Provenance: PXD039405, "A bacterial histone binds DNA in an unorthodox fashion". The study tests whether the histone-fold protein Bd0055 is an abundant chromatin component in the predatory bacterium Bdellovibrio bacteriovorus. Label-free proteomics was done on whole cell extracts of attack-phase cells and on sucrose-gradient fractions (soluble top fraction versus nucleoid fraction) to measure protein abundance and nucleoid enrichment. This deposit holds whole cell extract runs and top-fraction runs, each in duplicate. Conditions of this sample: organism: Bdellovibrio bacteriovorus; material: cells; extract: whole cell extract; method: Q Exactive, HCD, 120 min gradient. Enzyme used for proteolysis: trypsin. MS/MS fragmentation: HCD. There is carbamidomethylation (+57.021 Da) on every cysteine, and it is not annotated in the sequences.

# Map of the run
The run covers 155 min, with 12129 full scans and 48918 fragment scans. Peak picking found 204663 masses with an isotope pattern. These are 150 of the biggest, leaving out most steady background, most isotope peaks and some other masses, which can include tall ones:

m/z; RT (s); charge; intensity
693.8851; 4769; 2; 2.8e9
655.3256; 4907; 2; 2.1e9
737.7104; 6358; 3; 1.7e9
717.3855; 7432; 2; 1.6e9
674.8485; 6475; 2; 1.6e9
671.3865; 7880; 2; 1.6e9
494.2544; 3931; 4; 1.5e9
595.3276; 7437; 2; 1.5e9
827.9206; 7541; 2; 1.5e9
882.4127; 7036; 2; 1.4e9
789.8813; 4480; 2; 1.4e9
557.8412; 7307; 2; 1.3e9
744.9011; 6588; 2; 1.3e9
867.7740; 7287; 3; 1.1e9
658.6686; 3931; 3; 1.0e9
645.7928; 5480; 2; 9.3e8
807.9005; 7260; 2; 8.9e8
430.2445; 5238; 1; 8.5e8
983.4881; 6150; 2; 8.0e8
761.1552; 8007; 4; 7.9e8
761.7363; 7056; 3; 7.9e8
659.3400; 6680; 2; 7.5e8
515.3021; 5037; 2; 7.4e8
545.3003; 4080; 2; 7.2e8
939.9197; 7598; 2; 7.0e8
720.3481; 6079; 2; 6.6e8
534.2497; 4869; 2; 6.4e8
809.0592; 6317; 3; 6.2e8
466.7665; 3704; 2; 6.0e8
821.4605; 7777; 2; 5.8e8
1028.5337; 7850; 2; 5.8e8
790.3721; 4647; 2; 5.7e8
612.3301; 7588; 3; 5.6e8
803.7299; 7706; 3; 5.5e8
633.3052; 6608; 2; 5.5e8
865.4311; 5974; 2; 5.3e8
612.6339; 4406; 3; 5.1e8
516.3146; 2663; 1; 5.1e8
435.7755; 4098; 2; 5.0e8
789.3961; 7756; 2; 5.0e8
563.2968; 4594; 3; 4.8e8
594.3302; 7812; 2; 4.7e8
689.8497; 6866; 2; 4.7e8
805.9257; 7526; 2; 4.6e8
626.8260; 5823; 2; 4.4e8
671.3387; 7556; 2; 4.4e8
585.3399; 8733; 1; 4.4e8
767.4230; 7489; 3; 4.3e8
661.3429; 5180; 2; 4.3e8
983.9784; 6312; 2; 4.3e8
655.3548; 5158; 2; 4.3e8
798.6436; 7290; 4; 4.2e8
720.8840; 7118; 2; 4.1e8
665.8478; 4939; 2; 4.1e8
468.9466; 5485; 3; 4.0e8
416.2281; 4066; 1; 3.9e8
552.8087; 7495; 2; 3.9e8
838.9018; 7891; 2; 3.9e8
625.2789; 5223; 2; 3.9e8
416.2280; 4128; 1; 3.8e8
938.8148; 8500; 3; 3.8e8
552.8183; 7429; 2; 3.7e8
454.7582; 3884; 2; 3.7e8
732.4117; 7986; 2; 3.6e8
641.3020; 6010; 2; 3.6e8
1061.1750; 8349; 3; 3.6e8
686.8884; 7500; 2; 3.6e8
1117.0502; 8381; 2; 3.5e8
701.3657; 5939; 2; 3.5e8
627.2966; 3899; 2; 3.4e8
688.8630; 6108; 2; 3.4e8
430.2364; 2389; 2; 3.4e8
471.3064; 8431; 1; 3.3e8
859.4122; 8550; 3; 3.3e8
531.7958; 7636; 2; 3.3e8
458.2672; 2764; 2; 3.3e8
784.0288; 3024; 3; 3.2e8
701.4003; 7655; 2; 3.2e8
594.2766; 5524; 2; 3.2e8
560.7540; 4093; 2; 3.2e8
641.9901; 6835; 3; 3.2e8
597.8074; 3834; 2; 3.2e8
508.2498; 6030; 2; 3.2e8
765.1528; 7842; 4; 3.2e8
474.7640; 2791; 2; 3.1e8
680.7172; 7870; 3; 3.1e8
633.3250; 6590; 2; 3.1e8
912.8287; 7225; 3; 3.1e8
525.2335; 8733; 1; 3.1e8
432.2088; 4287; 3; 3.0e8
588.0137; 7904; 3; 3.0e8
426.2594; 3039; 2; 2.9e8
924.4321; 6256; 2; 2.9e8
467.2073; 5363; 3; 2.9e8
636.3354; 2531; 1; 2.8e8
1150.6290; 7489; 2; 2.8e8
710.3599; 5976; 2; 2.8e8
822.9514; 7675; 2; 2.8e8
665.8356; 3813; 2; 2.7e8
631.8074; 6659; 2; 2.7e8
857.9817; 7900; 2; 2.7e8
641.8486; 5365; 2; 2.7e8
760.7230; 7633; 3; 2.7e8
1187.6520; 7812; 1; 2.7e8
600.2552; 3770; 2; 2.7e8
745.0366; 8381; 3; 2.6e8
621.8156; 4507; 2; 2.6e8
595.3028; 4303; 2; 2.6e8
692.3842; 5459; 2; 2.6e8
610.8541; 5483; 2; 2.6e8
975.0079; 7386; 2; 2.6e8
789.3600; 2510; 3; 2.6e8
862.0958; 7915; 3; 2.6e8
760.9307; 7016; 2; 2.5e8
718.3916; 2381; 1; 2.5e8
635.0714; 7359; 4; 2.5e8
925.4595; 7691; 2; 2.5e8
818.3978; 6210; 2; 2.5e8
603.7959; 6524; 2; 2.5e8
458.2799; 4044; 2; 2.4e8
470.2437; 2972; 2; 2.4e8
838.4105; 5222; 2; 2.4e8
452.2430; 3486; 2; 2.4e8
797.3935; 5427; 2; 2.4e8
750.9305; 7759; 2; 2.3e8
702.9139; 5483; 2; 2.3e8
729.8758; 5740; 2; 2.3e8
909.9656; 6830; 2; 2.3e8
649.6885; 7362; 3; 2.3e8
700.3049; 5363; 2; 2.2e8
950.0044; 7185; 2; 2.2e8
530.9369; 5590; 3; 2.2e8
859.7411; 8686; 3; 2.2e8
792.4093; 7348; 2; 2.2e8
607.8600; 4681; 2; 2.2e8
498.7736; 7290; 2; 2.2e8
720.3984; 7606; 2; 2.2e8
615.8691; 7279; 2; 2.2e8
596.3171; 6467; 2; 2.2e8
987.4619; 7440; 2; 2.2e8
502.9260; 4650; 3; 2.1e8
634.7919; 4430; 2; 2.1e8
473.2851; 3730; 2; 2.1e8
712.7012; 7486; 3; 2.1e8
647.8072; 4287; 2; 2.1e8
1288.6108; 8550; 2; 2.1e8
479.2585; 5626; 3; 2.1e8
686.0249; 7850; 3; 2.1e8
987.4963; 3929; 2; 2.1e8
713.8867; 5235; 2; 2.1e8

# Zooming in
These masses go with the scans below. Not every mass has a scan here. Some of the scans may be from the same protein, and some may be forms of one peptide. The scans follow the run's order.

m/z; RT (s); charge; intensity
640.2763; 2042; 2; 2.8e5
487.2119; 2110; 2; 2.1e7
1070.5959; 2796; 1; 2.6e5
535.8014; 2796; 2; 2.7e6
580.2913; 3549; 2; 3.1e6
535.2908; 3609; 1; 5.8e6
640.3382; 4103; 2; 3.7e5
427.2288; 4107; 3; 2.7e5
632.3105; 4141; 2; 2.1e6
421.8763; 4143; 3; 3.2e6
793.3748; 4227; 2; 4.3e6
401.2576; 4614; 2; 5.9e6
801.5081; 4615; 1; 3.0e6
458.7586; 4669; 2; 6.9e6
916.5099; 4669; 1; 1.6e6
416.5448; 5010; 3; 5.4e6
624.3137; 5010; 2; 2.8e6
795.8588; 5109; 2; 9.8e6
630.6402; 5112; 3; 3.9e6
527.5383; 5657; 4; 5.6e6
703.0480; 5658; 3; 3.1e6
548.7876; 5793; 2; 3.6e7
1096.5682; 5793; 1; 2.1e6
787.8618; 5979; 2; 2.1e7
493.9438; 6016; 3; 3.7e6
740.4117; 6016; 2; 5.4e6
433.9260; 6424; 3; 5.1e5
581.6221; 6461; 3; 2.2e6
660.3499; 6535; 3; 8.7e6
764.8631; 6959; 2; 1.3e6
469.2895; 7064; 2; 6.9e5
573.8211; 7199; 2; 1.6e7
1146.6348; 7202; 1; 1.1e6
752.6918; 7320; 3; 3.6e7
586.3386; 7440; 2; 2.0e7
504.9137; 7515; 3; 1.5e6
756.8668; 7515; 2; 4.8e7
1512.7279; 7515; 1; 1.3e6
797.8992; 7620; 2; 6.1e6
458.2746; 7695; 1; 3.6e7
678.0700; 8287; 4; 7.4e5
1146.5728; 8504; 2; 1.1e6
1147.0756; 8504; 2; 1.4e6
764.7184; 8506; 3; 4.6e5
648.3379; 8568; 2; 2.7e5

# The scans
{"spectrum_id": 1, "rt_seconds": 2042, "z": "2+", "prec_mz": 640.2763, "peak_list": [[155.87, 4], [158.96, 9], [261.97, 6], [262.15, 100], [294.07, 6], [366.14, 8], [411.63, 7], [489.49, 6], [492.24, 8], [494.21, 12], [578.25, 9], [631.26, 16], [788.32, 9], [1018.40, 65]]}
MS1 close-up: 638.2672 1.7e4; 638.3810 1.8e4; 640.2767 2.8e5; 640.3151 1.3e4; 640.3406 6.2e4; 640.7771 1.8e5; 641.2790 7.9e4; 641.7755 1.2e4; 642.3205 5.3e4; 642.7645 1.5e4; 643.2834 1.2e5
Assignment: unassigned

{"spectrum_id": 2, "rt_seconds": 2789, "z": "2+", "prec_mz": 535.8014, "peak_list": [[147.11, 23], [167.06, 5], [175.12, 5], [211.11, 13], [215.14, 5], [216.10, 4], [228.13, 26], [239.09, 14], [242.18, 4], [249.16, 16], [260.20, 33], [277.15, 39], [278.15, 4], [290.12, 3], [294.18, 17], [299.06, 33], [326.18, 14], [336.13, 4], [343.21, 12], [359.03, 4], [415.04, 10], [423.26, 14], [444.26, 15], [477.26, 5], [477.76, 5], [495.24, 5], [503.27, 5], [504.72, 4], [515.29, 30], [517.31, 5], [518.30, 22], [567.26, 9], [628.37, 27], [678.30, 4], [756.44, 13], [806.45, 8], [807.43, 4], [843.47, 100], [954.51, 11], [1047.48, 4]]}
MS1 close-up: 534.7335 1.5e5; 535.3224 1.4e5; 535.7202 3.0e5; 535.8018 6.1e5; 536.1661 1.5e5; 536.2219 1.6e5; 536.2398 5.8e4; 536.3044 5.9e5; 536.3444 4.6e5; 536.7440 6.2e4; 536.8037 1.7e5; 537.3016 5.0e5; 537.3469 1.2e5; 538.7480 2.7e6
Assignment: VQSQLATPAR
Match confidence: 0.99
Source protein: Uncharacterized protein (Bd0944, Q6MPB4)
Labelled peaks: 175.12 y1, 211.11 b2-NH3, 216.10 QS internal, 228.13 b2, 326.18 y3-NH3, 343.21 y3, 444.26 y4, 477.26 y9-H2O++, 477.76 y9-H2O++ isotope, 515.29 y5, 628.37 y6, 756.44 y7, 807.43 b8-H2O, 843.47 y8, 954.51 y9-NH3

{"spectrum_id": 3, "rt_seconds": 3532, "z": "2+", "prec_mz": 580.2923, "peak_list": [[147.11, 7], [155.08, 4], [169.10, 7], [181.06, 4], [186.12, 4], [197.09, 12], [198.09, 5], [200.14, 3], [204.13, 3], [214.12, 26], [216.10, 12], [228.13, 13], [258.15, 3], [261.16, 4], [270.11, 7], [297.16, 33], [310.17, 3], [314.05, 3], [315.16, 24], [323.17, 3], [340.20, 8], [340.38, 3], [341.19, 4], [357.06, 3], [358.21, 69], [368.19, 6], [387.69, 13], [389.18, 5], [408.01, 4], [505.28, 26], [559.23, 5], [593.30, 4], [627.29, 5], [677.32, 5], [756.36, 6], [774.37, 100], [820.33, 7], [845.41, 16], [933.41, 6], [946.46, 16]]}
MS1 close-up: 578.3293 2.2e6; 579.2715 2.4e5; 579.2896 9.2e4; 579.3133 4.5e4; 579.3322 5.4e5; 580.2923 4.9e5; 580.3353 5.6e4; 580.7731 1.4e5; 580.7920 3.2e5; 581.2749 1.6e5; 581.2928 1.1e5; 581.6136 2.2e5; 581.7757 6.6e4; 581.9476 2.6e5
Assignment: VNTAPGDFPGGK
Match confidence: 0.99
Source protein: PhnB-like domain-containing protein (Bd1884, Q6MLW9)
Labelled peaks: 147.11 y1, 155.08 PG internal, 169.10 AP internal, 186.12 a2, 197.09 b2-NH3, 198.09 NT-H2O internal, 204.13 y2, 214.12 b2, 216.10 NT internal, 261.16 y3, 270.11 PGD internal, 297.16 b3-H2O, 315.16 b3, 340.20 y4-H2O, 341.19 y4-NH3, 358.21 y4, 368.19 b4-H2O, 387.69 y8++, 505.28 y5, 677.32 y7, 756.36 y8-H2O, 774.37 y8, 845.41 y9, 946.46 y10

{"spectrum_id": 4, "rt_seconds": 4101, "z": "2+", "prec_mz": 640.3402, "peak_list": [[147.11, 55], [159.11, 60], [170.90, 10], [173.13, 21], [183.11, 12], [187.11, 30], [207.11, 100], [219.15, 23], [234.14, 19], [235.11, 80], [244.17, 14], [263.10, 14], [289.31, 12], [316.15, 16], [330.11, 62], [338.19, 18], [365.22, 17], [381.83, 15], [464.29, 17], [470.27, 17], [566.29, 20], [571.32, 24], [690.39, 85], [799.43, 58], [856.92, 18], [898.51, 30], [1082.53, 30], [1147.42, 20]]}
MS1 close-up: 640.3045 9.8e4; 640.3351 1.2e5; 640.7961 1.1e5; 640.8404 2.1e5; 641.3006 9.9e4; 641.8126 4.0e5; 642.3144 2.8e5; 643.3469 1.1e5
Assignment: AYFVEVTHVSK
Match confidence: 0.99
Source protein: Ribosomal RNA small subunit methyltransferase E (Bd3271, Q6MI96)
Labelled peaks: 147.11 y1, 159.11 VS-CO internal, 187.11 VS internal, 207.11 a2, 234.14 y2, 235.11 b2, 470.27 y4, 571.32 y5, 799.43 y7, 898.51 y8

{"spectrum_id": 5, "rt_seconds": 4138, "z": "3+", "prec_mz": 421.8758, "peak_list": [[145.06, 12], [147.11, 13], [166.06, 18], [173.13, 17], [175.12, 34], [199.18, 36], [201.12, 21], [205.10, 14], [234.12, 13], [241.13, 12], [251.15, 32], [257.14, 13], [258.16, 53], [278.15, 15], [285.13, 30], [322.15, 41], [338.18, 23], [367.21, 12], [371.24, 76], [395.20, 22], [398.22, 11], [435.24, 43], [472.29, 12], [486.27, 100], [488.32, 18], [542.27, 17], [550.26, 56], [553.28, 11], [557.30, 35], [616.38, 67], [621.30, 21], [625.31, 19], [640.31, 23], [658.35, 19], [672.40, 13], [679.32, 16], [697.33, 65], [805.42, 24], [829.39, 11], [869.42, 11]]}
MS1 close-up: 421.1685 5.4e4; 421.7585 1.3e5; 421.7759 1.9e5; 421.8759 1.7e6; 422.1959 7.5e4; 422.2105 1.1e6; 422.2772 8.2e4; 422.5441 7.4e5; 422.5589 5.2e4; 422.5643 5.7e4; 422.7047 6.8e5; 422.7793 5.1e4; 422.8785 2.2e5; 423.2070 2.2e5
Assignment: GSIHFTADLM(ox)R
Match confidence: 0.99
Source protein: Hypoxanthine phosphoribosyltransferase (hprT, Q6MRG3)
Labelled peaks: 145.06 b2, 175.12 y1, 258.16 y2-CH4SO, 322.15 y2, 338.18 SIH internal, 367.21 a4, 371.24 y3-CH4SO, 395.20 b4, 398.22 IHF internal, 435.24 y3, 486.27 y4-CH4SO, 542.27 b5, 550.26 y4, 557.30 y5-CH4SO, 621.30 y5, 625.31 b6-H2O, 658.35 y6-CH4SO, 805.42 y7-CH4SO, 829.39 b8, 869.42 y7

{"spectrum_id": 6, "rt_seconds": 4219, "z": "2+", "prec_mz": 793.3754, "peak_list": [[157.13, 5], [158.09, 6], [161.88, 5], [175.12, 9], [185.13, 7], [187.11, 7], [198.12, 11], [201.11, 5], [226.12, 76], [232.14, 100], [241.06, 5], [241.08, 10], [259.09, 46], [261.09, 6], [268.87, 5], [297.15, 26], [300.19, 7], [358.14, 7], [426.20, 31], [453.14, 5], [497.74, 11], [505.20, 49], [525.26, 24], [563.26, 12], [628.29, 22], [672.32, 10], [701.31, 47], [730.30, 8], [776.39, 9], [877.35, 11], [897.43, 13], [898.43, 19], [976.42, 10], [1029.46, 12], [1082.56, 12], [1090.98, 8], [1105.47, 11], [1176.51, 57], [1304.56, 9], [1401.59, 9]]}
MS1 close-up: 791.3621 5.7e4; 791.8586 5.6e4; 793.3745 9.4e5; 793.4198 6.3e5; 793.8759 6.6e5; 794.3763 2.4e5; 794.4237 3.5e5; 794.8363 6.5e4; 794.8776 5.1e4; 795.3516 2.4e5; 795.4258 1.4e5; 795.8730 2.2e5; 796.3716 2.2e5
Assignment: LAPQAEVKDEPMEE
Match confidence: 0.99
Source protein: Uncharacterized protein (Bd0944, Q6MPB4)
Labelled peaks: 157.13 a2, 185.13 b2, 259.09 y2-H2O, 297.15 APQ internal, 358.14 EPM internal, 426.20 PQAE internal, 505.20 y4, 525.26 PQAEV internal, 701.31 y12++, 877.35 y7, 976.42 y8, 1105.47 y9, 1176.51 y10, 1304.56 y11

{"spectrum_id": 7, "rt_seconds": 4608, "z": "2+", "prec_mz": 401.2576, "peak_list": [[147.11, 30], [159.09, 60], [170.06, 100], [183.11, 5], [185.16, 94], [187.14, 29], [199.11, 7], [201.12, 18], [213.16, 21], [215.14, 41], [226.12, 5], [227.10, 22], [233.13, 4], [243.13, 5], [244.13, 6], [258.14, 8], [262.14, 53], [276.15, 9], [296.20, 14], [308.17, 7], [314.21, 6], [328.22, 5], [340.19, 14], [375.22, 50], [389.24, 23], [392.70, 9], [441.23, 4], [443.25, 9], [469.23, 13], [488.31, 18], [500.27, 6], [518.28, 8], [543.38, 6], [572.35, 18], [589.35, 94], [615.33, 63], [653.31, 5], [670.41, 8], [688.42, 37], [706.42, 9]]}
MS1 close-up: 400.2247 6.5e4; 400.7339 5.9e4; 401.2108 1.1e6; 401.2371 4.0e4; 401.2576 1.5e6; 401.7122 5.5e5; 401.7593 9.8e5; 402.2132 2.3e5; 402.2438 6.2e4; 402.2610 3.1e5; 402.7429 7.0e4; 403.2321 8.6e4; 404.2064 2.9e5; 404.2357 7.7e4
Assignment: IVTLLDK
Match confidence: 0.99
Source protein: Hypoxanthine phosphoribosyltransferase (hprT, Q6MRG3)
Labelled peaks: 147.11 y1, 183.11 VT-H2O internal, 185.16 a2, 187.14 TL-CO internal, 201.12 VT internal, 213.16 b2, 215.14 TL internal, 244.13 y2-H2O, 262.14 y2, 296.20 b3-H2O, 314.21 b3, 328.22 TLL internal, 375.22 y3, 443.25 TLLD internal, 488.31 y4, 589.35 y5, 670.41 y6-H2O, 688.42 y6

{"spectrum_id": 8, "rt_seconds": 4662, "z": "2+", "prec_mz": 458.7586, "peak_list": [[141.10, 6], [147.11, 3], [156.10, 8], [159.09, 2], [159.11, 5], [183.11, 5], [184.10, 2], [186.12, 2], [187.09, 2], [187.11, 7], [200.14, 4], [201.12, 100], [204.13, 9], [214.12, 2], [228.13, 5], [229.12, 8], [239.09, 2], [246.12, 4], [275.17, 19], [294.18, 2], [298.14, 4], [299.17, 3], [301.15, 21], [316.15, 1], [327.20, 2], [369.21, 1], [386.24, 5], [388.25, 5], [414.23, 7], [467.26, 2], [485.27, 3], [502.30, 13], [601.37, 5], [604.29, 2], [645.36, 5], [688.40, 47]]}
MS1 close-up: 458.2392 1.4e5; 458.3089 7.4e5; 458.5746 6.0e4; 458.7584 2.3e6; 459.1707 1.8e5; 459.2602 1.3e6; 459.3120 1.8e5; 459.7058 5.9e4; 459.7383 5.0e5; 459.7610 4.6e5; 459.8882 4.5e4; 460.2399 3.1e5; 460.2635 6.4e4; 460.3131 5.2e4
Assignment: DISVNIAGK
Match confidence: 0.99
Source protein: Hypoxanthine phosphoribosyltransferase (hprT, Q6MRG3)
Labelled peaks: 147.11 y1, 186.12 y2-H2O, 187.11 y2-NH3, 200.14 NI-CO internal, 201.12 a2, 204.13 y2, 214.12 VN internal, 228.13 NI internal, 229.12 b2, 275.17 y3, 298.14 b3-H2O, 299.17 NIA internal, 301.15 SVN internal, 316.15 b3, 327.20 VNI internal, 388.25 y4, 414.23 ISVN internal, 485.27 y5-NH3, 502.30 y5, 601.37 y6, 688.40 y7

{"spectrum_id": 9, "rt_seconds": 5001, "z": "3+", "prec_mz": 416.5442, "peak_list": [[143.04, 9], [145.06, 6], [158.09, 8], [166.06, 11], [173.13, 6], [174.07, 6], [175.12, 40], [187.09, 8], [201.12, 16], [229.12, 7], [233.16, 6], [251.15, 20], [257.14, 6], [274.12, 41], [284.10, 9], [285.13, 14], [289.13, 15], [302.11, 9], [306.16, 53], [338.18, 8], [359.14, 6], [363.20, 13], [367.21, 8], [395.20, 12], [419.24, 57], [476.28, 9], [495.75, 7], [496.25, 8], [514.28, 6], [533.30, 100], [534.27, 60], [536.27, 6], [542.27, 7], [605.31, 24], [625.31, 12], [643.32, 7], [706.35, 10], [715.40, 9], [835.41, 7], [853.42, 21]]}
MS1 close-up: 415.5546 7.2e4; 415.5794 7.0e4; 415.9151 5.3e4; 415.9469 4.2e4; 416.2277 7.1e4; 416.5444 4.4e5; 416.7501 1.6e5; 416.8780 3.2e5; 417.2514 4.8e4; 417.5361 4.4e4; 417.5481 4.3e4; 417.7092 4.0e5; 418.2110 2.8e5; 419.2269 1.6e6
Relative to scan 5, the neutral mass is about 15.99 Da lighter. The peaks in common include scan 5's b2, b4, b5 and y1. Shifted by that mass: scan 5's y2 to 306.16, y3 to 419.24, y4 to 534.27, y5 to 605.31, y7 to 853.42.
Assignment: GSIHFTADLMR
Match confidence: 0.99
Source protein: Hypoxanthine phosphoribosyltransferase (hprT, Q6MRG3)
Labelled peaks: 145.06 b2, 158.09 y1-NH3, 173.13 SI-CO internal, 175.12 y1, 201.12 SI internal, 229.12 DL internal, 251.15 IH internal, 257.14 HF-CO internal, 285.13 HF internal, 289.13 y2-NH3, 306.16 y2, 338.18 SIH internal, 367.21 a4, 395.20 b4, 419.24 y3, 495.75 y8++, 514.28 a5, 534.27 y4, 542.27 b5, 605.31 y5, 625.31 b6-H2O, 643.32 b6, 706.35 y6, 835.41 y7-H2O, 853.42 y7

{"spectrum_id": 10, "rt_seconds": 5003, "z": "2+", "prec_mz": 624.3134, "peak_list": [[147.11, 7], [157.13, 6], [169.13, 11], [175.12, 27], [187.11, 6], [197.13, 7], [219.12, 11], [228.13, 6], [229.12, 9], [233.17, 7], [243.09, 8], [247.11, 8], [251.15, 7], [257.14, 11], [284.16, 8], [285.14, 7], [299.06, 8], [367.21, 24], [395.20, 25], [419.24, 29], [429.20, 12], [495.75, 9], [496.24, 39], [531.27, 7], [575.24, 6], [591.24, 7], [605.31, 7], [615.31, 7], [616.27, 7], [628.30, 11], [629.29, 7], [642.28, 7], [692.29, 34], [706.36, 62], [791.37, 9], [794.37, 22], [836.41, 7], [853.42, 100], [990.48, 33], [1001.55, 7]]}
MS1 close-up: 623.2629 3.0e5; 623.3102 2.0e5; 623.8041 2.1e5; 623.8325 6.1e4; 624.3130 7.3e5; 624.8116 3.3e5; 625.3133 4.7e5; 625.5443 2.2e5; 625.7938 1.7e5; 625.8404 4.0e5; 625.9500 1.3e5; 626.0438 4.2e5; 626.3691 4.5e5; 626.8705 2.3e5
Same neutral mass as scan 9, in a different charge state and at about the same time. The peaks in common include that scan's b4, y1, y3, y5, y6, y7 and y8++.
Assignment: GSIHFTADLMR
Match confidence: 0.99
Source protein: Hypoxanthine phosphoribosyltransferase (hprT, Q6MRG3)
Labelled peaks: 175.12 y1, 229.12 DL internal, 251.15 IH internal, 257.14 HF-CO internal, 285.14 HF internal, 367.21 a4, 395.20 b4, 419.24 y3, 495.75 y8++, 605.31 y5, 615.31 precursor-H2O++, 706.36 y6, 836.41 y7-NH3, 853.42 y7, 990.48 y8

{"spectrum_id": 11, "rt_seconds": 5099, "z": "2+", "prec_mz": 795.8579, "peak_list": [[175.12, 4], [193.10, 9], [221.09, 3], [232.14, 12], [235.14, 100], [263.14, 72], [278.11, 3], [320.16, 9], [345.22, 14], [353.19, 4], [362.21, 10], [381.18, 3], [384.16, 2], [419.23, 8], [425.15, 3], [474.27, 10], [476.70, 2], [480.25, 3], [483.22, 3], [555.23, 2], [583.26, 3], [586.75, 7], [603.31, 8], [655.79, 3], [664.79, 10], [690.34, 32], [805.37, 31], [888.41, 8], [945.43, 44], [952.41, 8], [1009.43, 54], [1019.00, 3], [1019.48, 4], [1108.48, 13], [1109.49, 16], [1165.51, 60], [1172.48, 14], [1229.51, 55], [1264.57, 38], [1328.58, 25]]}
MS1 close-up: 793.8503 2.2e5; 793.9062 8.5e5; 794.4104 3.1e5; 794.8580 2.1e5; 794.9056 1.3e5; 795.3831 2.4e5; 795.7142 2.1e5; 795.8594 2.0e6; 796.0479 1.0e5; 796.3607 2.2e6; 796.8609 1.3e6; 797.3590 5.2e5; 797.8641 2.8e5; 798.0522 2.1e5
Assignment: YVVGYGM(ox)DSEELGR
Match confidence: 0.85
Not ruled out: YVVGYGM(ox)DSEEIGR, probability 0.10
Mass alone cannot separate the I and L versions.
Source protein: Hypoxanthine phosphoribosyltransferase (hprT, Q6MRG3)
Labelled peaks (top candidate): 175.12 y1, 193.10 GY-CO internal, 221.09 GY internal, 232.14 y2, 235.14 a2, 263.14 b2, 278.11 GYG internal, 320.16 VGY internal, 345.22 y3, 362.21 b3, 419.23 b4, 425.15 GYGM(ox) internal, 474.27 y4, 476.70 y8++, 586.75 y10++, 603.31 y5, 655.79 y12-H2O++, 664.79 y12++, 690.34 y6, 805.37 y7, 888.41 y8-CH4SO, 945.43 y9-CH4SO, 952.41 y8, 1009.43 y9, 1165.51 y11-CH4SO, 1172.48 y10, 1229.51 y11, 1264.57 y12-CH4SO, 1328.58 y12

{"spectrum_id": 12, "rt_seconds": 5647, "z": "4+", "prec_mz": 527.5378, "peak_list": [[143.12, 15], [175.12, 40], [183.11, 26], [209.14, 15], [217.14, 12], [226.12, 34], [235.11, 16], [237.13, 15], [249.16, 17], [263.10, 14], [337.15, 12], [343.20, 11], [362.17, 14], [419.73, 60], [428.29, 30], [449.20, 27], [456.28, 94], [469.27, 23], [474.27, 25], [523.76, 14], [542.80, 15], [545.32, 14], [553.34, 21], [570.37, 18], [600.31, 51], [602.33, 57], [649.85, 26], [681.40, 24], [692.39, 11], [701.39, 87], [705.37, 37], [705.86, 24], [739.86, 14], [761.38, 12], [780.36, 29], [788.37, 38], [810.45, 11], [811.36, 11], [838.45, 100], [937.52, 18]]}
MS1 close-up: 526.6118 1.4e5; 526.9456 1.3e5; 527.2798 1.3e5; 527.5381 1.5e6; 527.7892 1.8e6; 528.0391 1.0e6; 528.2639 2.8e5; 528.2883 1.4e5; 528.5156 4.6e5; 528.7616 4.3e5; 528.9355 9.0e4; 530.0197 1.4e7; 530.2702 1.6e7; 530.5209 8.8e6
Assignment: KVDLPQQVDFVHVQAVER
Match confidence: 0.99
Source protein: Hypoxanthine phosphoribosyltransferase (hprT, Q6MRG3)
Labelled peaks: 175.12 y1, 209.14 VH-CO internal, 226.12 PQ internal, 235.11 DF-CO internal, 237.13 VH internal, 263.10 DF internal, 343.20 b3, 362.17 VDF internal, 419.73 y7++, 428.29 a4, 456.28 b4, 469.27 y8++, 474.27 y4, 542.80 y9++, 553.34 b5, 600.31 y10++, 602.33 y5, 649.85 y11++, 681.40 b6, 701.39 y6, 705.37 y12-NH3++, 838.45 y7, 937.52 y8

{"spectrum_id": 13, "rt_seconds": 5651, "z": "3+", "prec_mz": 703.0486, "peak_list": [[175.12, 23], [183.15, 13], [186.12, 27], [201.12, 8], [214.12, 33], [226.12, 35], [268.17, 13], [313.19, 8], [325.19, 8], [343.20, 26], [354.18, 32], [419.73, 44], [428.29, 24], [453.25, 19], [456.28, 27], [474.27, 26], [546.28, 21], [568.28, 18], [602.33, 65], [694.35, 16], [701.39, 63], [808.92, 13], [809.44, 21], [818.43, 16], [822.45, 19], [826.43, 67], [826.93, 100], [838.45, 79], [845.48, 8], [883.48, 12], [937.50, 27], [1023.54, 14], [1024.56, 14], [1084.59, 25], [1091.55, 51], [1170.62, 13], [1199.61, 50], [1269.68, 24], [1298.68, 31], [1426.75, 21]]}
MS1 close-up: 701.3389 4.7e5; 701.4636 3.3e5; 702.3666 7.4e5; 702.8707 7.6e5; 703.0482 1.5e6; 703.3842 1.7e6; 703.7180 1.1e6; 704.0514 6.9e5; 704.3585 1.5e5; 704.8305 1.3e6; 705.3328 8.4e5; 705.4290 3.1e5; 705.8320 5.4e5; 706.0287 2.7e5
The same neutral mass as scan 12, at another charge and at about the same time. Recurring here: that scan's b3, b4, y1, y4, y5, y6, y7 and y7++.
Assignment: KVDLPQQVDFVHVQAVER
Match confidence: 0.99
Source protein: Hypoxanthine phosphoribosyltransferase (hprT, Q6MRG3)
Labelled peaks: 175.12 y1, 226.12 PQ internal, 268.17 b5-H2O++, 325.19 b3-H2O, 343.20 b3, 354.18 PQQ internal, 419.73 y7++, 428.29 a4, 453.25 PQQV internal, 456.28 b4, 474.27 y4, 602.33 y5, 701.39 y6, 808.92 b14-NH3++, 826.43 y14++, 826.93 y14++ isotope, 838.45 y7, 1023.54 b9, 1084.59 y9, 1170.62 b10, 1199.61 y10, 1269.68 b11, 1298.68 y11, 1426.75 y12

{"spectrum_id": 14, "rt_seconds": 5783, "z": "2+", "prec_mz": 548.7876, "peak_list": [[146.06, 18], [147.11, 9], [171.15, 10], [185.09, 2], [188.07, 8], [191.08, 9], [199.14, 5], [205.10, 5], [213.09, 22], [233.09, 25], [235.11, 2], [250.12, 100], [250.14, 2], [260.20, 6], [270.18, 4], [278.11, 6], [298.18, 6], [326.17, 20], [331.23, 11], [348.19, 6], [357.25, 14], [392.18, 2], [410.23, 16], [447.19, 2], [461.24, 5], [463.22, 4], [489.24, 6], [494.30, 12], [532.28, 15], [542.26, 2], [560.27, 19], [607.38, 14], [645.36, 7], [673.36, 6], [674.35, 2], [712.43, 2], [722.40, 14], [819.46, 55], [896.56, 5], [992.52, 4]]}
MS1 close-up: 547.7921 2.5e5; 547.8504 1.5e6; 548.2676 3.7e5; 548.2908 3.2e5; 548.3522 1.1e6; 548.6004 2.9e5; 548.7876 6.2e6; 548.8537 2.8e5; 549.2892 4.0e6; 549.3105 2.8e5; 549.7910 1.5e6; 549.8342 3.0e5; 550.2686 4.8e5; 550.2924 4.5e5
Assignment: NYPDIYALK
Match confidence: 0.99
Source protein: Hypoxanthine phosphoribosyltransferase (hprT, Q6MRG3)
Labelled peaks: 147.11 y1, 185.09 PD-CO internal, 213.09 PD internal, 235.11 YA internal, 250.12 a2, 260.20 y2, 278.11 b2, 326.17 PDI internal, 331.23 y3, 348.19 IYA internal, 392.18 DIY internal, 410.23 y7++, 463.22 DIYA internal, 489.24 YPDI internal, 494.30 y4, 560.27 PDIYA internal, 607.38 y5, 673.36 PDIYAL internal, 722.40 y6, 819.46 y7
Likely interfering peptide: VVALNAGIPLK (2+, m/z 547.85): 199.14 b2, 270.18 b3, 357.25 y3, 712.43 y7, 896.56 y9

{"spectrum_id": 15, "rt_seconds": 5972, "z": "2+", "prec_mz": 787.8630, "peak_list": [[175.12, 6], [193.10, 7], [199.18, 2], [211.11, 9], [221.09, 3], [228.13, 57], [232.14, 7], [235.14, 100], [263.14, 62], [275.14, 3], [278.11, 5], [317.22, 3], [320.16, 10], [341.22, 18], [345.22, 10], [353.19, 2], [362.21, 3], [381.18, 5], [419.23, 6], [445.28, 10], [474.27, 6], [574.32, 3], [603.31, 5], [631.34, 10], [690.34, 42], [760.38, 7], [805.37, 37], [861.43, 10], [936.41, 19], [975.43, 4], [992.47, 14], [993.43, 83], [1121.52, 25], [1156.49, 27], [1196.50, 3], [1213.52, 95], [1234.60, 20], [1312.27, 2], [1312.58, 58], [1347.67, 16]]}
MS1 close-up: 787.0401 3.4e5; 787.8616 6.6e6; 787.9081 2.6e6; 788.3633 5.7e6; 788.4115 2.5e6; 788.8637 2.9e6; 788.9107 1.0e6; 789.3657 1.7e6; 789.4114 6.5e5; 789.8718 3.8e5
Relative to scan 11, the neutral mass is about 15.99 Da lighter. The peaks in common include scan 11's b4, y1, y2, y3, y4, y5, y6 and y7. Shifted by that mass: that scan's y8 to 936.41, y9 to 993.43, y10 to 1156.49, y11 to 1213.52, y12 to 1312.58.
Assignment: YVVGYGMDSEELGR
Match confidence: 0.85
Not ruled out: YVVGYGMDSEEIGR, probability 0.10
Mass alone cannot separate the I and L versions.
Source protein: Hypoxanthine phosphoribosyltransferase (hprT, Q6MRG3)
Labelled peaks (top candidate): 175.12 y1, 193.10 GY-CO internal, 221.09 GY internal, 232.14 y2, 235.14 a2, 263.14 b2, 278.11 GYG internal, 320.16 VGY internal, 345.22 y3, 362.21 b3, 419.23 b4, 474.27 y4, 603.31 y5, 690.34 y6, 805.37 y7, 936.41 y8, 993.43 y9, 1156.49 y10, 1213.52 y11, 1312.58 y12
Likely interfering peptide: VQIIEMTEGEGAGIK (2+, m/z 787.91): 228.13 b2, 317.22 y3, 341.22 b3, 445.28 y5, 574.32 y6, 631.34 y7, 760.38 y8, 861.43 y9, 992.47 y10, 1121.52 y11, 1234.60 y12

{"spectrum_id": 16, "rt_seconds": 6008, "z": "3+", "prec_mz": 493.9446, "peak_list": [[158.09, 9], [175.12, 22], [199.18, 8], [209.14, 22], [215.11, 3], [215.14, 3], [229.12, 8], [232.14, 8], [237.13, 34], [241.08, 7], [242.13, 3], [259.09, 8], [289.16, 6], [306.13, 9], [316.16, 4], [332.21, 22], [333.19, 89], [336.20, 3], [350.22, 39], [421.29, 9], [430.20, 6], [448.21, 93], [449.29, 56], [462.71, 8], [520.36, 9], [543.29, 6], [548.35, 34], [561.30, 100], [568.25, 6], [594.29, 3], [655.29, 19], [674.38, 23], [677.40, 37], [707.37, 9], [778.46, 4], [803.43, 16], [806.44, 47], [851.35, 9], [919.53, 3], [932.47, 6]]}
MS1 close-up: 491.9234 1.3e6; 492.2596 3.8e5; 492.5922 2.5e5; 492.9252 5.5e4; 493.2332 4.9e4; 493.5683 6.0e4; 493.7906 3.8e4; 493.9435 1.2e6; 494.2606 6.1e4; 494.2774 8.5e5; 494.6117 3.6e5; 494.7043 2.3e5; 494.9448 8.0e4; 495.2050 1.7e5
Assignment: HVIVVEEIIDTGR
Match confidence: 0.99
Source protein: Hypoxanthine phosphoribosyltransferase (hprT, Q6MRG3)
Labelled peaks: 158.09 y1-NH3, 175.12 y1, 209.14 a2, 215.11 y2-NH3, 229.12 VE internal, 232.14 y2, 237.13 b2, 241.08 EE-H2O internal, 259.09 EE internal, 316.16 y3-NH3, 332.21 b3-H2O, 333.19 y3, 350.22 b3, 421.29 a4, 430.20 y4-H2O, 448.21 y4, 449.29 b4, 520.36 a5, 543.29 y5-H2O, 548.35 b5, 561.30 y5, 674.38 y6, 677.40 b6, 803.43 y7, 806.44 b7, 919.53 b8, 932.47 y8

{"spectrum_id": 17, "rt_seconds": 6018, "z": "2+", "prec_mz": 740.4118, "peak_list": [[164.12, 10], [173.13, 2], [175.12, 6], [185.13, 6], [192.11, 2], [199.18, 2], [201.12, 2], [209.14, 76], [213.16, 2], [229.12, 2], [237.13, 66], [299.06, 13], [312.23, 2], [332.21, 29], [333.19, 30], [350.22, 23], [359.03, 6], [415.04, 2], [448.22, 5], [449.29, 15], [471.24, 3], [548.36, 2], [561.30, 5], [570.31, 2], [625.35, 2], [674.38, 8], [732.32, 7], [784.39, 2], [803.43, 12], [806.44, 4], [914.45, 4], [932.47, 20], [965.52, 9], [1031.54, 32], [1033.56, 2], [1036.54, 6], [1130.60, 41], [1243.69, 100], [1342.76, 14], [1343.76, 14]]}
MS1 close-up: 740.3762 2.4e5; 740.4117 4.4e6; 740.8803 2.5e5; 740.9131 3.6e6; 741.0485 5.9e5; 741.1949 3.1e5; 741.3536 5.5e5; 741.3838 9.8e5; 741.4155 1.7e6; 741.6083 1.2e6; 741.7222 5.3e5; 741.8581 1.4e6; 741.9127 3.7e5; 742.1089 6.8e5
Same neutral mass as scan 16, at another charge and at about the same time. Shared peaks include that scan's b7, y1, y3, y4, y5, y6, y7 and y8.
Assignment: HVIVVEEIIDTGR
Match confidence: 0.99
Source protein: Hypoxanthine phosphoribosyltransferase (hprT, Q6MRG3)
Labelled peaks: 175.12 y1, 201.12 VE-CO internal, 209.14 a2, 213.16 VI internal, 229.12 VE internal, 237.13 b2, 312.23 VIV internal, 332.21 b3-H2O, 333.19 y3, 350.22 b3, 448.22 y4, 449.29 b4, 471.24 VEEI internal, 548.36 b5, 561.30 y5, 674.38 y6, 803.43 y7, 806.44 b7, 914.45 y8-H2O, 932.47 y8, 1031.54 y9, 1130.60 y10, 1243.69 y11, 1342.76 y12, 1343.76 y12 isotope

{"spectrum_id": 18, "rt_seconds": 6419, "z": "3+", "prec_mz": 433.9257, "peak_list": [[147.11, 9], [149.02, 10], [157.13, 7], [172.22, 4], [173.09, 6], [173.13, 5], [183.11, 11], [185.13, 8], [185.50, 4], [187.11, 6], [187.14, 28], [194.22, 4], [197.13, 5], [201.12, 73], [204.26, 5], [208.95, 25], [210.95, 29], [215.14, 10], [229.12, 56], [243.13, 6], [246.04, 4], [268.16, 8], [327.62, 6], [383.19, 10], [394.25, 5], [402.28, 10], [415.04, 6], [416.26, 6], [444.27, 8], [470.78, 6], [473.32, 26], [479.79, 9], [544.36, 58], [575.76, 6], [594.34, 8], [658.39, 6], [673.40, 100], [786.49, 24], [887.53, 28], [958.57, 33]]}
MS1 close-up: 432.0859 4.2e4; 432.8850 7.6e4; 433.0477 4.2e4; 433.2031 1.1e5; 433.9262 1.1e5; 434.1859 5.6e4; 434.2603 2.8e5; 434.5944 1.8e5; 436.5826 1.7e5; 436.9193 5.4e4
Assignment: IDIATLEAAVRK
Match confidence: 0.99
Source protein: PhnB-like domain-containing protein (Bd1884, Q6MLW9)
Labelled peaks: 147.11 y1, 157.13 IA-CO internal, 173.09 AT internal, 185.13 IA internal, 187.14 TL-CO internal, 197.13 TL-H2O internal, 201.12 a2, 215.14 TL internal, 229.12 b2, 243.13 LE internal, 402.28 y3, 444.27 y8++, 470.78 y9-H2O++, 473.32 y4, 479.79 y9++, 544.36 y5, 673.40 y6, 786.49 y7, 887.53 y8, 958.57 y9

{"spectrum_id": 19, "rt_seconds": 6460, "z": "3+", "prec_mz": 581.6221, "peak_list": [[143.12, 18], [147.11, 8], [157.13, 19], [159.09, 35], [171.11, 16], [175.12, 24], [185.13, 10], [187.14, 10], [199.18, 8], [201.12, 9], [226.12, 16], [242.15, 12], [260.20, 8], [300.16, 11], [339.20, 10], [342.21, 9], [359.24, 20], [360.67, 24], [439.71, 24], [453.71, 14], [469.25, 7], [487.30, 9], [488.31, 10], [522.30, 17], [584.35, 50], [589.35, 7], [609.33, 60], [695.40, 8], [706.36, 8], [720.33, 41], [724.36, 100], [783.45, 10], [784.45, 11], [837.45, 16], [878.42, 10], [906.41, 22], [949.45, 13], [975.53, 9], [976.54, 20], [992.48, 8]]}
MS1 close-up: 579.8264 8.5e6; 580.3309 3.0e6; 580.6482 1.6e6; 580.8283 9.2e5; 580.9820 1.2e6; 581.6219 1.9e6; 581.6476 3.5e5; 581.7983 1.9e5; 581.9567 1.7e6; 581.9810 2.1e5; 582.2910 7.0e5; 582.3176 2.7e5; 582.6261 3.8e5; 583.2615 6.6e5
Assignment: PQLHEDWIDSYALR
Match confidence: 0.90
Source protein: Poly(A) polymerase (pcnB, Q6MHS6)
Labelled peaks: 157.13 AL-CO internal, 159.09 immonium W, 175.12 y1, 185.13 AL internal, 226.12 b2, 242.15 QL internal, 339.20 b3, 342.21 y3-NH3, 359.24 y3, 360.67 b6++, 453.71 b7++, 522.30 y4, 609.33 y5, 706.36 y6-H2O, 720.33 b6, 724.36 y6, 837.45 y7, 878.42 a7, 906.41 b7

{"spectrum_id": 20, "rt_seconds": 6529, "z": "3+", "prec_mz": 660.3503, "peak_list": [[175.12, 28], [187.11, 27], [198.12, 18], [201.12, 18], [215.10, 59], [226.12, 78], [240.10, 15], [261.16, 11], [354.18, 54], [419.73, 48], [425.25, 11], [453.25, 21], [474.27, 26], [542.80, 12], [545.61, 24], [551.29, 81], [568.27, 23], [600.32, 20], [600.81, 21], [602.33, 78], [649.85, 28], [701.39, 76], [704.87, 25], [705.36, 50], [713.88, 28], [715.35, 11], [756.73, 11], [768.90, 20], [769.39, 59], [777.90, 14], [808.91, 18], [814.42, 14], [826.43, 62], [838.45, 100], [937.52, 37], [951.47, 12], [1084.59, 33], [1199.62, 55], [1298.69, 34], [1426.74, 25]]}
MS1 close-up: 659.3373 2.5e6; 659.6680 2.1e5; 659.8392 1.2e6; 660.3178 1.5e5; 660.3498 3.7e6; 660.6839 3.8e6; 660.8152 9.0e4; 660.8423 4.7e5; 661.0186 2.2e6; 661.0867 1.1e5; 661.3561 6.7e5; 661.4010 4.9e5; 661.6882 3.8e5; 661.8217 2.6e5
Against scan 12, this peptide measures about 128.09 Da lighter. Shared peaks include that scan's y5, y6, y7, y7++, y8, y9++, y10++ and y11++. Shifted by that mass: that scan's b3 to 215.10 (b2 here).
Assignment: VDLPQQVDFVHVQAVER
Match confidence: 0.99
Source protein: Hypoxanthine phosphoribosyltransferase (hprT, Q6MRG3)
Labelled peaks: 175.12 y1, 187.11 a2, 198.12 PQ-CO internal, 215.10 b2, 226.12 PQ internal, 354.18 PQQ internal, 419.73 y7++, 474.27 y4, 542.80 y9++, 551.29 y14+++, 568.27 PQQVD internal, 600.32 y10++, 600.81 y10++ isotope, 602.33 y5, 649.85 y11++, 701.39 y6, 704.87 y12-H2O++, 705.36 y12-NH3++, 713.88 y12++, 768.90 y13-H2O++, 769.39 y13-NH3++, 777.90 y13++, 826.43 y14++, 838.45 y7, 937.52 y8, 1084.59 y9, 1199.62 y10, 1298.69 y11, 1426.74 y12

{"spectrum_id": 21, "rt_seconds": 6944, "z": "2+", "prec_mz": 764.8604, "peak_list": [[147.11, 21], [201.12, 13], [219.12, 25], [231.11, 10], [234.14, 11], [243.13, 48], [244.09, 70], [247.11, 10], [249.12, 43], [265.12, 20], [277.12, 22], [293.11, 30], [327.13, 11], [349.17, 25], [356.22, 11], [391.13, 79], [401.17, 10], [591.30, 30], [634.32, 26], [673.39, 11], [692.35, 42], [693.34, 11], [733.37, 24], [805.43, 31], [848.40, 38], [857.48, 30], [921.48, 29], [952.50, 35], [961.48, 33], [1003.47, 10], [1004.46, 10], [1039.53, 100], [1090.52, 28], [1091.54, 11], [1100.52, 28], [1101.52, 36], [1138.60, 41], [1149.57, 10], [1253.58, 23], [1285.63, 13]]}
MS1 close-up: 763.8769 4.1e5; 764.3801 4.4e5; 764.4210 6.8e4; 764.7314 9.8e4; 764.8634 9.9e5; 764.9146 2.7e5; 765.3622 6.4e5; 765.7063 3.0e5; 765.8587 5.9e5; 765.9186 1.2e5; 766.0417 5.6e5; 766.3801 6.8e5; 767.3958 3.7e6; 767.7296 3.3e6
Assignment: DQM(ox)VSFLTSDEIK
Match confidence: 0.99
Source protein: Hypoxanthine phosphoribosyltransferase (hprT, Q6MRG3)
Labelled peaks: 147.11 y1, 219.12 M(ox)V-CO internal, 243.13 EI internal, 244.09 b2, 247.11 M(ox)V internal, 327.13 b3-CH4SO, 391.13 b3, 591.30 y5, 634.32 y11-H2O++, 692.35 y6, 805.43 y7, 952.50 y8, 1039.53 y9, 1138.60 y10, 1285.63 y11

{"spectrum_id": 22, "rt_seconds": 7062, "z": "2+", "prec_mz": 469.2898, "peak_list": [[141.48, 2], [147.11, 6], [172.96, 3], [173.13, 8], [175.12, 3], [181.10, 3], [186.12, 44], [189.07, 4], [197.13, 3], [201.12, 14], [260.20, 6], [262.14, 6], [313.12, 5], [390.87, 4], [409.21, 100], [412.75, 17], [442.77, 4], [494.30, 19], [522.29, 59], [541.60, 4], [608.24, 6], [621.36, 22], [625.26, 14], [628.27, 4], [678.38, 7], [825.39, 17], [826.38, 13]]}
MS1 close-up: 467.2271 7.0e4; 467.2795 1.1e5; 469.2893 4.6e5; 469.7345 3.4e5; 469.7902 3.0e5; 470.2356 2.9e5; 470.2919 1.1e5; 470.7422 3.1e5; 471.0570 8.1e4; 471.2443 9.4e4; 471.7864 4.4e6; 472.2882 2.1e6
Assignment: TTIKAYIK
Match confidence: 0.50
Source protein: YdhG-like domain-containing protein (AZI86_05395, A0A150WPS3), if the peptide is right
Labelled peaks: 147.11 y1, 260.20 y2, 494.30 y4, 678.38 b6

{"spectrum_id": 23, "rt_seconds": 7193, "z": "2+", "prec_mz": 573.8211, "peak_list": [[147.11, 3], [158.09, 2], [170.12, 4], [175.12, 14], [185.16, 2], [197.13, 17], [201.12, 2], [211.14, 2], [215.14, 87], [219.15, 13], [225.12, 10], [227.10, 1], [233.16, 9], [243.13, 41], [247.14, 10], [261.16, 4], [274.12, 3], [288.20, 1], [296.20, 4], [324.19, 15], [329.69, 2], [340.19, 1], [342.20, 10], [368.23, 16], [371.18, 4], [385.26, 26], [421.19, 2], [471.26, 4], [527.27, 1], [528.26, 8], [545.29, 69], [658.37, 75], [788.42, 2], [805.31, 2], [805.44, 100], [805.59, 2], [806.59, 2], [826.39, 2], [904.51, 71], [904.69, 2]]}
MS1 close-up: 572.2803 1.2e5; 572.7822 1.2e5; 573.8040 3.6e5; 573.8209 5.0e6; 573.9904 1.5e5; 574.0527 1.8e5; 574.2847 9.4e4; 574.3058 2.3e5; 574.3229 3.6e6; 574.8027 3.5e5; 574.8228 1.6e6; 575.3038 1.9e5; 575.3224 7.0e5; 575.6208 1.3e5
Assignment: EIVFICPLR
Match confidence: 0.99
Source protein: Hypoxanthine phosphoribosyltransferase (hprT, Q6MRG3)
Labelled peaks: 158.09 y1-NH3, 175.12 y1, 211.14 PL internal, 215.14 a2, 219.15 VF-CO internal, 225.12 b2-H2O, 233.16 FI-CO internal, 243.13 b2, 247.14 VF internal, 261.16 FI internal, 274.12 IC internal, 288.20 y2, 324.19 b3-H2O, 329.69 y5++, 342.20 b3, 368.23 y3-NH3, 371.18 ICP internal, 385.26 y3, 421.19 FIC internal, 471.26 b4-H2O, 528.26 y4-NH3, 545.29 y4, 658.37 y5, 788.42 y6-NH3, 805.44 y6, 904.51 y7

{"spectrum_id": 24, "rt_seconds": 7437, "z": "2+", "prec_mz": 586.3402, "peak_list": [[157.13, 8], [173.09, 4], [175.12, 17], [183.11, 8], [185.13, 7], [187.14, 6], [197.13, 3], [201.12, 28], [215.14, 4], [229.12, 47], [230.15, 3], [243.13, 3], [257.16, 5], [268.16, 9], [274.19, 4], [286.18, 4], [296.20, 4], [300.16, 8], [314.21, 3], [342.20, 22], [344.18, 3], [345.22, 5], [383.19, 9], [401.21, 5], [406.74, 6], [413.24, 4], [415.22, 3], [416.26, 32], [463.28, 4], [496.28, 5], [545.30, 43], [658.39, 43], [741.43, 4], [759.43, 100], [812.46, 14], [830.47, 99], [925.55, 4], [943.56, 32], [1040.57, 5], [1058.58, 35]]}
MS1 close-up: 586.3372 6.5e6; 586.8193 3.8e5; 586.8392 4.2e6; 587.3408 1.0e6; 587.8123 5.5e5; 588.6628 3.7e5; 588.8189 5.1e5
Compared with scan 18, the neutral mass is about 128.09 Da lighter. Shared peaks include scan 18's b2. Shifted by that mass: that scan's y3 to 274.19 (y2 here), y4 to 345.22 (y3 here), y5 to 416.26 (y4 here), y6 to 545.30 (y5 here), y7 to 658.39 (y6 here).
Assignment: IDIATLEAAVR
Match confidence: 0.99
Source protein: PhnB-like domain-containing protein (Bd1884, Q6MLW9)
Labelled peaks: 157.13 IA-CO internal, 173.09 AT internal, 175.12 y1, 185.13 IA internal, 187.14 TL-CO internal, 197.13 TL-H2O internal, 201.12 a2, 215.14 TL internal, 229.12 b2, 243.13 LE internal, 257.16 y2-NH3, 268.16 IAT-H2O internal, 274.19 y2, 286.18 IAT internal, 300.16 DIA internal, 314.21 a3, 342.20 b3, 344.18 TLE internal, 345.22 y3, 401.21 DIAT internal, 406.74 y8-H2O++, 413.24 b4, 415.22 ATLE internal, 416.26 y4, 463.28 y9-H2O++, 496.28 b5-H2O, 545.30 y5, 658.39 y6, 741.43 y7-H2O, 759.43 y7, 812.46 y8-H2O, 830.47 y8, 925.55 y9-H2O, 943.56 y9, 1040.57 y10-H2O, 1058.58 y10

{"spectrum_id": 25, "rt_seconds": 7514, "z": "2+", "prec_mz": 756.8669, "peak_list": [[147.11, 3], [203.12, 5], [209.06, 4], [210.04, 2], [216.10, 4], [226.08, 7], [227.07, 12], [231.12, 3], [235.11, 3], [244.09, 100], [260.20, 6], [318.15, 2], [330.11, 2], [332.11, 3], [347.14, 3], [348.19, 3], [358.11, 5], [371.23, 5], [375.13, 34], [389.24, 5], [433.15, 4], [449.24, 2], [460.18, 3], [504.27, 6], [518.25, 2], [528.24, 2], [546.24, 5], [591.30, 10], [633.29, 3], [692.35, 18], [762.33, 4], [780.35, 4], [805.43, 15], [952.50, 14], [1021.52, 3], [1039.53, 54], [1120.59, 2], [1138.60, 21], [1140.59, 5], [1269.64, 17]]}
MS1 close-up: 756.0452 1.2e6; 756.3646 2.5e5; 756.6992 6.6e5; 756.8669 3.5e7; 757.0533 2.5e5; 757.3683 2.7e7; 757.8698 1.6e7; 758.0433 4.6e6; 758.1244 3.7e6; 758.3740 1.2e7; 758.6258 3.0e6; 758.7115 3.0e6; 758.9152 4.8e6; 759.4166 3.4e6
Relative to scan 21, this peptide measures about 15.99 Da lighter. Shared peaks include scan 21's b2, y1, y5, y6, y7, y8, y9 and y10. Moved by the same mass: scan 21's b3 to 375.13, y11 to 1269.64.
Assignment: DQMVSFLTSDEIK
Match confidence: 0.99
Source protein: Hypoxanthine phosphoribosyltransferase (hprT, Q6MRG3)
Labelled peaks: 147.11 y1, 203.12 MV-CO internal, 216.10 a2, 226.08 b2-H2O, 227.07 b2-NH3, 231.12 MV internal, 235.11 SF internal, 244.09 b2, 260.20 y2, 318.15 MVS internal, 332.11 SDE internal, 347.14 a3, 348.19 SFL internal, 358.11 b3-NH3, 371.23 y3-H2O, 375.13 b3, 389.24 y3, 433.15 TSDE internal, 449.24 SFLT internal, 504.27 y4, 591.30 y5, 692.35 y6, 805.43 y7, 952.50 y8, 1021.52 y9-H2O, 1039.53 y9, 1120.59 y10-H2O, 1138.60 y10, 1269.64 y11

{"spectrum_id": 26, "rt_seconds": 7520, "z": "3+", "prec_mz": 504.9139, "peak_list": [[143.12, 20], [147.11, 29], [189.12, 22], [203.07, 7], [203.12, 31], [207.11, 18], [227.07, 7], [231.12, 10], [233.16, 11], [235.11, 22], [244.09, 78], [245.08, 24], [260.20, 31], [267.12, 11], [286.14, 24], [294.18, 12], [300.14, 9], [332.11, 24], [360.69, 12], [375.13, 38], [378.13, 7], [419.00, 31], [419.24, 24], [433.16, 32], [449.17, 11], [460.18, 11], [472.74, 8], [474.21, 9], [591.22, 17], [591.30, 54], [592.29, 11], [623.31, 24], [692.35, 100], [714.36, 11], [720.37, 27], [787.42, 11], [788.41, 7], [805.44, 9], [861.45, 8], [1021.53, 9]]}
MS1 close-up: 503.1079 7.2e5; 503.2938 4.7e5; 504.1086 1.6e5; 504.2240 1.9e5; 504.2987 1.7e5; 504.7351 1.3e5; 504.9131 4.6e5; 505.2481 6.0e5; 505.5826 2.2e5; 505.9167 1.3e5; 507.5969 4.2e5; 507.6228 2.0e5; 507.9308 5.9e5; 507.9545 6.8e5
The same neutral mass as scan 25, in a different charge state and at about the same time. Recurring here: scan 25's b2, b3, y1, y2, y5, y6 and y7.
Assignment: DQMVSFLTSDEIK
Match confidence: 0.99
Source protein: Hypoxanthine phosphoribosyltransferase (hprT, Q6MRG3)
Labelled peaks: 147.11 y1, 203.07 SD internal, 203.12 MV-CO internal, 207.11 SF-CO internal, 227.07 b2-NH3, 231.12 MV internal, 235.11 SF internal, 244.09 b2, 245.08 DE internal, 260.20 y2, 332.11 SDE internal, 375.13 b3, 433.16 TSDE internal, 474.21 b4, 591.30 y5, 692.35 y6, 787.42 y7-H2O, 788.41 y7-NH3, 805.44 y7, 1021.53 y9-H2O

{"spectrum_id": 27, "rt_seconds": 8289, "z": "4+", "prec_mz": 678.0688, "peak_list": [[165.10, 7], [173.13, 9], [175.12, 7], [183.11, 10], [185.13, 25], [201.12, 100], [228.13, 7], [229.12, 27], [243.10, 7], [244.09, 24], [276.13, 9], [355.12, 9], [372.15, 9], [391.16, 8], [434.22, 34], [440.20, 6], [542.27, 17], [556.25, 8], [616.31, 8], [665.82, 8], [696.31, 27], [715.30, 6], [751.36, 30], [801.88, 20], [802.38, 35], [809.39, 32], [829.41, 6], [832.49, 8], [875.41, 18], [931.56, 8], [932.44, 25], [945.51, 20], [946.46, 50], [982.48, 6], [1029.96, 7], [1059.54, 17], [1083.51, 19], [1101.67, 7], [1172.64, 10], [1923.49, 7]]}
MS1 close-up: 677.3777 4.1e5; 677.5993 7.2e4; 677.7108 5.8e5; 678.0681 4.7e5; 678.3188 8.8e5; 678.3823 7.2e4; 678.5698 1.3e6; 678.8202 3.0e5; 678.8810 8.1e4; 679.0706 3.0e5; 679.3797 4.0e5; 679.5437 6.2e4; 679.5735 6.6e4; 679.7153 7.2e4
Assignment: DLFQDQVNFTGDVFHHIFDVCR
Match confidence: 0.99
Source protein: Ribosomal RNA small subunit methyltransferase E (Bd3271, Q6MI96)
Labelled peaks: 175.12 y1, 201.12 a2, 228.13 QV internal, 229.12 b2, 244.09 QD internal, 276.13 FQ internal, 372.15 QDQ internal, 391.16 FQD internal, 434.22 y3, 542.27 y8++, 696.31 y5, 751.36 y12++, 801.88 y13++, 809.39 y6, 875.41 y14++, 932.44 y15++, 946.46 y7, 1083.51 y8

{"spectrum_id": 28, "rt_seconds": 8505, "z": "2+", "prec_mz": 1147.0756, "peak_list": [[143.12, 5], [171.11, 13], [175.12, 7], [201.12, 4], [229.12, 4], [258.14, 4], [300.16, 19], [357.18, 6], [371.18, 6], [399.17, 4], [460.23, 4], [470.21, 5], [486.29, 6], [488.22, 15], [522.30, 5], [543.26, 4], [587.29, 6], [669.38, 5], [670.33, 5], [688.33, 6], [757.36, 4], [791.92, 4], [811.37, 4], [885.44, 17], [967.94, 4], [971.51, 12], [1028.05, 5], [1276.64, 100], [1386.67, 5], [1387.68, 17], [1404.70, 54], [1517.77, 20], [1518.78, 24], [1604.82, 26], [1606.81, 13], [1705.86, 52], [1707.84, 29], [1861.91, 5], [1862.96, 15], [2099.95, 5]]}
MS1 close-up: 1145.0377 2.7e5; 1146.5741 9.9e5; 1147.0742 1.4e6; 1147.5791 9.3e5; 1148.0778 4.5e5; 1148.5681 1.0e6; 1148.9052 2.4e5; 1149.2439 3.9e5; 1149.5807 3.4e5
Assignment: AVEMGVTSIQPFFSEFSFLR at M+1
Match confidence: 0.98
Source protein: Ribosomal RNA small subunit methyltransferase E (Bd3271, Q6MI96)
Labelled peaks: 143.12 a2, 171.11 b2, 175.12 y1, 201.12 VT internal, 229.12 VE internal, 258.14 GVT internal, 300.16 b3, 470.21 b5-H2O, 488.22 b5, 522.30 y4, 587.29 b6, 669.38 y5, 670.33 b7-H2O, 688.33 b7, 757.36 b8-H2O, 885.44 y7, 1276.64 y10, 1386.67 y11-H2O, 1387.68 y11-NH3, 1404.70 y11, 1517.77 y12, 1518.78 y12 isotope, 1604.82 y13, 1705.86 y14

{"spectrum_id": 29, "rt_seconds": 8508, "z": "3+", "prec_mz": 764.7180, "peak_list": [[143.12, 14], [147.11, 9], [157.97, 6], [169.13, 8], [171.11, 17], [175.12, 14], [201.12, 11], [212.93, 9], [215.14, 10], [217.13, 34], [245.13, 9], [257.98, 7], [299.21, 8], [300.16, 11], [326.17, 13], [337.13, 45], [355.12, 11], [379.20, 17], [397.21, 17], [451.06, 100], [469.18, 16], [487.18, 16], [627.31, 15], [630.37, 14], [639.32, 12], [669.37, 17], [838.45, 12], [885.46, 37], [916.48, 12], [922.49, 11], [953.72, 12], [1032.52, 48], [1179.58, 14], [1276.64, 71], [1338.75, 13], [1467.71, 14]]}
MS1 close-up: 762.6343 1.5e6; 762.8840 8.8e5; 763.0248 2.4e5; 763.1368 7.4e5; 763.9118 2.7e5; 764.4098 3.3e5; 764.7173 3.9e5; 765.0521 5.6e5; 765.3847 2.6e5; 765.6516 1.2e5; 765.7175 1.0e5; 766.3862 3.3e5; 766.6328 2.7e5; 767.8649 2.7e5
Assignment: AVEMGVTSIQPFFSEFSFLR
Match confidence: 0.90
Source protein: Ribosomal RNA small subunit methyltransferase E (Bd3271, Q6MI96)
Labelled peaks: 143.12 a2, 171.11 b2, 175.12 y1, 300.16 b3, 669.37 y5, 885.46 y7, 922.49 y16-H2O++, 1032.52 y8, 1179.58 y9, 1276.64 y10

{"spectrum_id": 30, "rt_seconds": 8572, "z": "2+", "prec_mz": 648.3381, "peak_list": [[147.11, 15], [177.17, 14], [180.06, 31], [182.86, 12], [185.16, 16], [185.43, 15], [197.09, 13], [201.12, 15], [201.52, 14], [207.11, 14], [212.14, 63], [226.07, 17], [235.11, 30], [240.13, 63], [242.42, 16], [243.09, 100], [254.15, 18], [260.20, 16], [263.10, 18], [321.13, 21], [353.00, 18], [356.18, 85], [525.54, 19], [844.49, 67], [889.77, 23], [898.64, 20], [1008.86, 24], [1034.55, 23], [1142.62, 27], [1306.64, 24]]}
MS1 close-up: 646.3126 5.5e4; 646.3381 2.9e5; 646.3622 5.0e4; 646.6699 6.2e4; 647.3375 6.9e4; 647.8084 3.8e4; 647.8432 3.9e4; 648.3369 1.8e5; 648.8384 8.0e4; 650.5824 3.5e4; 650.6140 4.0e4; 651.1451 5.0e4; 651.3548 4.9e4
Assignment: unknown

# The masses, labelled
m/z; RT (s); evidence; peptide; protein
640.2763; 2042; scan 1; unassigned; -
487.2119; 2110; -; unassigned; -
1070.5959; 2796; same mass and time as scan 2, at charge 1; VQSQLATPAR; Uncharacterized protein (Q6MPB4)
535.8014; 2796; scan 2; VQSQLATPAR; Uncharacterized protein (Q6MPB4)
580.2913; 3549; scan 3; VNTAPGDFPGGK; PhnB-like domain-containing protein (Q6MLW9)
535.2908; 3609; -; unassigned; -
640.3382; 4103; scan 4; AYFVEVTHVSK; Ribosomal RNA small subunit methyltransferase E (Q6MI96)
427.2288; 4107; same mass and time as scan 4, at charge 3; AYFVEVTHVSK; Ribosomal RNA small subunit methyltransferase E (Q6MI96)
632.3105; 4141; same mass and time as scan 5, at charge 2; GSIHFTADLM(ox)R; hprT
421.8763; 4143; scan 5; GSIHFTADLM(ox)R; hprT
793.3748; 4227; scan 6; LAPQAEVKDEPMEE; Uncharacterized protein (Q6MPB4)
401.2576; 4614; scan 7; IVTLLDK; hprT
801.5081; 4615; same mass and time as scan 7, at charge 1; IVTLLDK; hprT
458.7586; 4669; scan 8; DISVNIAGK; hprT
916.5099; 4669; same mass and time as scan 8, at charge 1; DISVNIAGK; hprT
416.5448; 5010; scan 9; GSIHFTADLMR; hprT
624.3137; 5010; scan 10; GSIHFTADLMR; hprT
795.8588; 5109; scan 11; YVVGYGM(ox)DSEELGR; hprT
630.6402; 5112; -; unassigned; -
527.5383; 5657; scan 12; KVDLPQQVDFVHVQAVER; hprT
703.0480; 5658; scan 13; KVDLPQQVDFVHVQAVER; hprT
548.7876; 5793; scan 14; NYPDIYALK; hprT
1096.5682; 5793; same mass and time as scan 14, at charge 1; NYPDIYALK; hprT
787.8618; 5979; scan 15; YVVGYGMDSEELGR; hprT
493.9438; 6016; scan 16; HVIVVEEIIDTGR; hprT
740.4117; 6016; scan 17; HVIVVEEIIDTGR; hprT
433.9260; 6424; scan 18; IDIATLEAAVRK; PhnB-like domain-containing protein (Q6MLW9)
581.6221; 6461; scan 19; PQLHEDWIDSYALR; pcnB
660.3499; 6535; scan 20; VDLPQQVDFVHVQAVER; hprT
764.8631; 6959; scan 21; DQM(ox)VSFLTSDEIK; hprT
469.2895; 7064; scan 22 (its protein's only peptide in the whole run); TTIKAYIK (uncertain); YdhG-like domain-containing protein (A0A150WPS3), if the peptide is right (rests on one peptide)
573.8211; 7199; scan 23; EIVFICPLR; hprT
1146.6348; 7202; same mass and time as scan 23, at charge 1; EIVFICPLR; hprT
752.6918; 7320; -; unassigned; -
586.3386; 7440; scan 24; IDIATLEAAVR; PhnB-like domain-containing protein (Q6MLW9)
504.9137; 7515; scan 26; DQMVSFLTSDEIK; hprT
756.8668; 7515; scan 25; DQMVSFLTSDEIK; hprT
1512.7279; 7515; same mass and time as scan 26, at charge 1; DQMVSFLTSDEIK; hprT
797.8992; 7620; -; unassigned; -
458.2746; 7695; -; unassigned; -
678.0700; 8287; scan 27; DLFQDQVNFTGDVFHHIFDVCR; Ribosomal RNA small subunit methyltransferase E (Q6MI96)
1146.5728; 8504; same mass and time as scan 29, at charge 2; AVEMGVTSIQPFFSEFSFLR; Ribosomal RNA small subunit methyltransferase E (Q6MI96)
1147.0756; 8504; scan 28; AVEMGVTSIQPFFSEFSFLR at M+1; Ribosomal RNA small subunit methyltransferase E (Q6MI96)
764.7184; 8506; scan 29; AVEMGVTSIQPFFSEFSFLR; Ribosomal RNA small subunit methyltransferase E (Q6MI96)
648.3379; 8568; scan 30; unassigned; -

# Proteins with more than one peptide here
- Scans 2 and 6: 2 peptides of Uncharacterized protein (Bd0944, Q6MPB4). These scans cover residues 61-70 and 72-85 of its 85 residues.
- Scans 3, 18 and 24: 3 peptides of PhnB-like domain-containing protein (Bd1884, Q6MLW9). These scans cover residues 34-45 and 148-159 of its 159 residues.
- Scans 4, 27, 28 and 29: 3 peptides of Ribosomal RNA small subunit methyltransferase E (Bd3271, Q6MI96). These scans cover residues 10-31, 47-57 and 97-116 of its 253 residues.
- Scans 5, 7, 8, 9, 10, 11, 12, 13, 14, 15, 16, 17, 20, 21, 23, 25 and 26: 10 peptides of Hypoxanthine phosphoribosyltransferase (hprT, Q6MRG3). These scans cover residues 6-18, 36-73, 82-103, 122-128 and 149-171 of its 172 residues.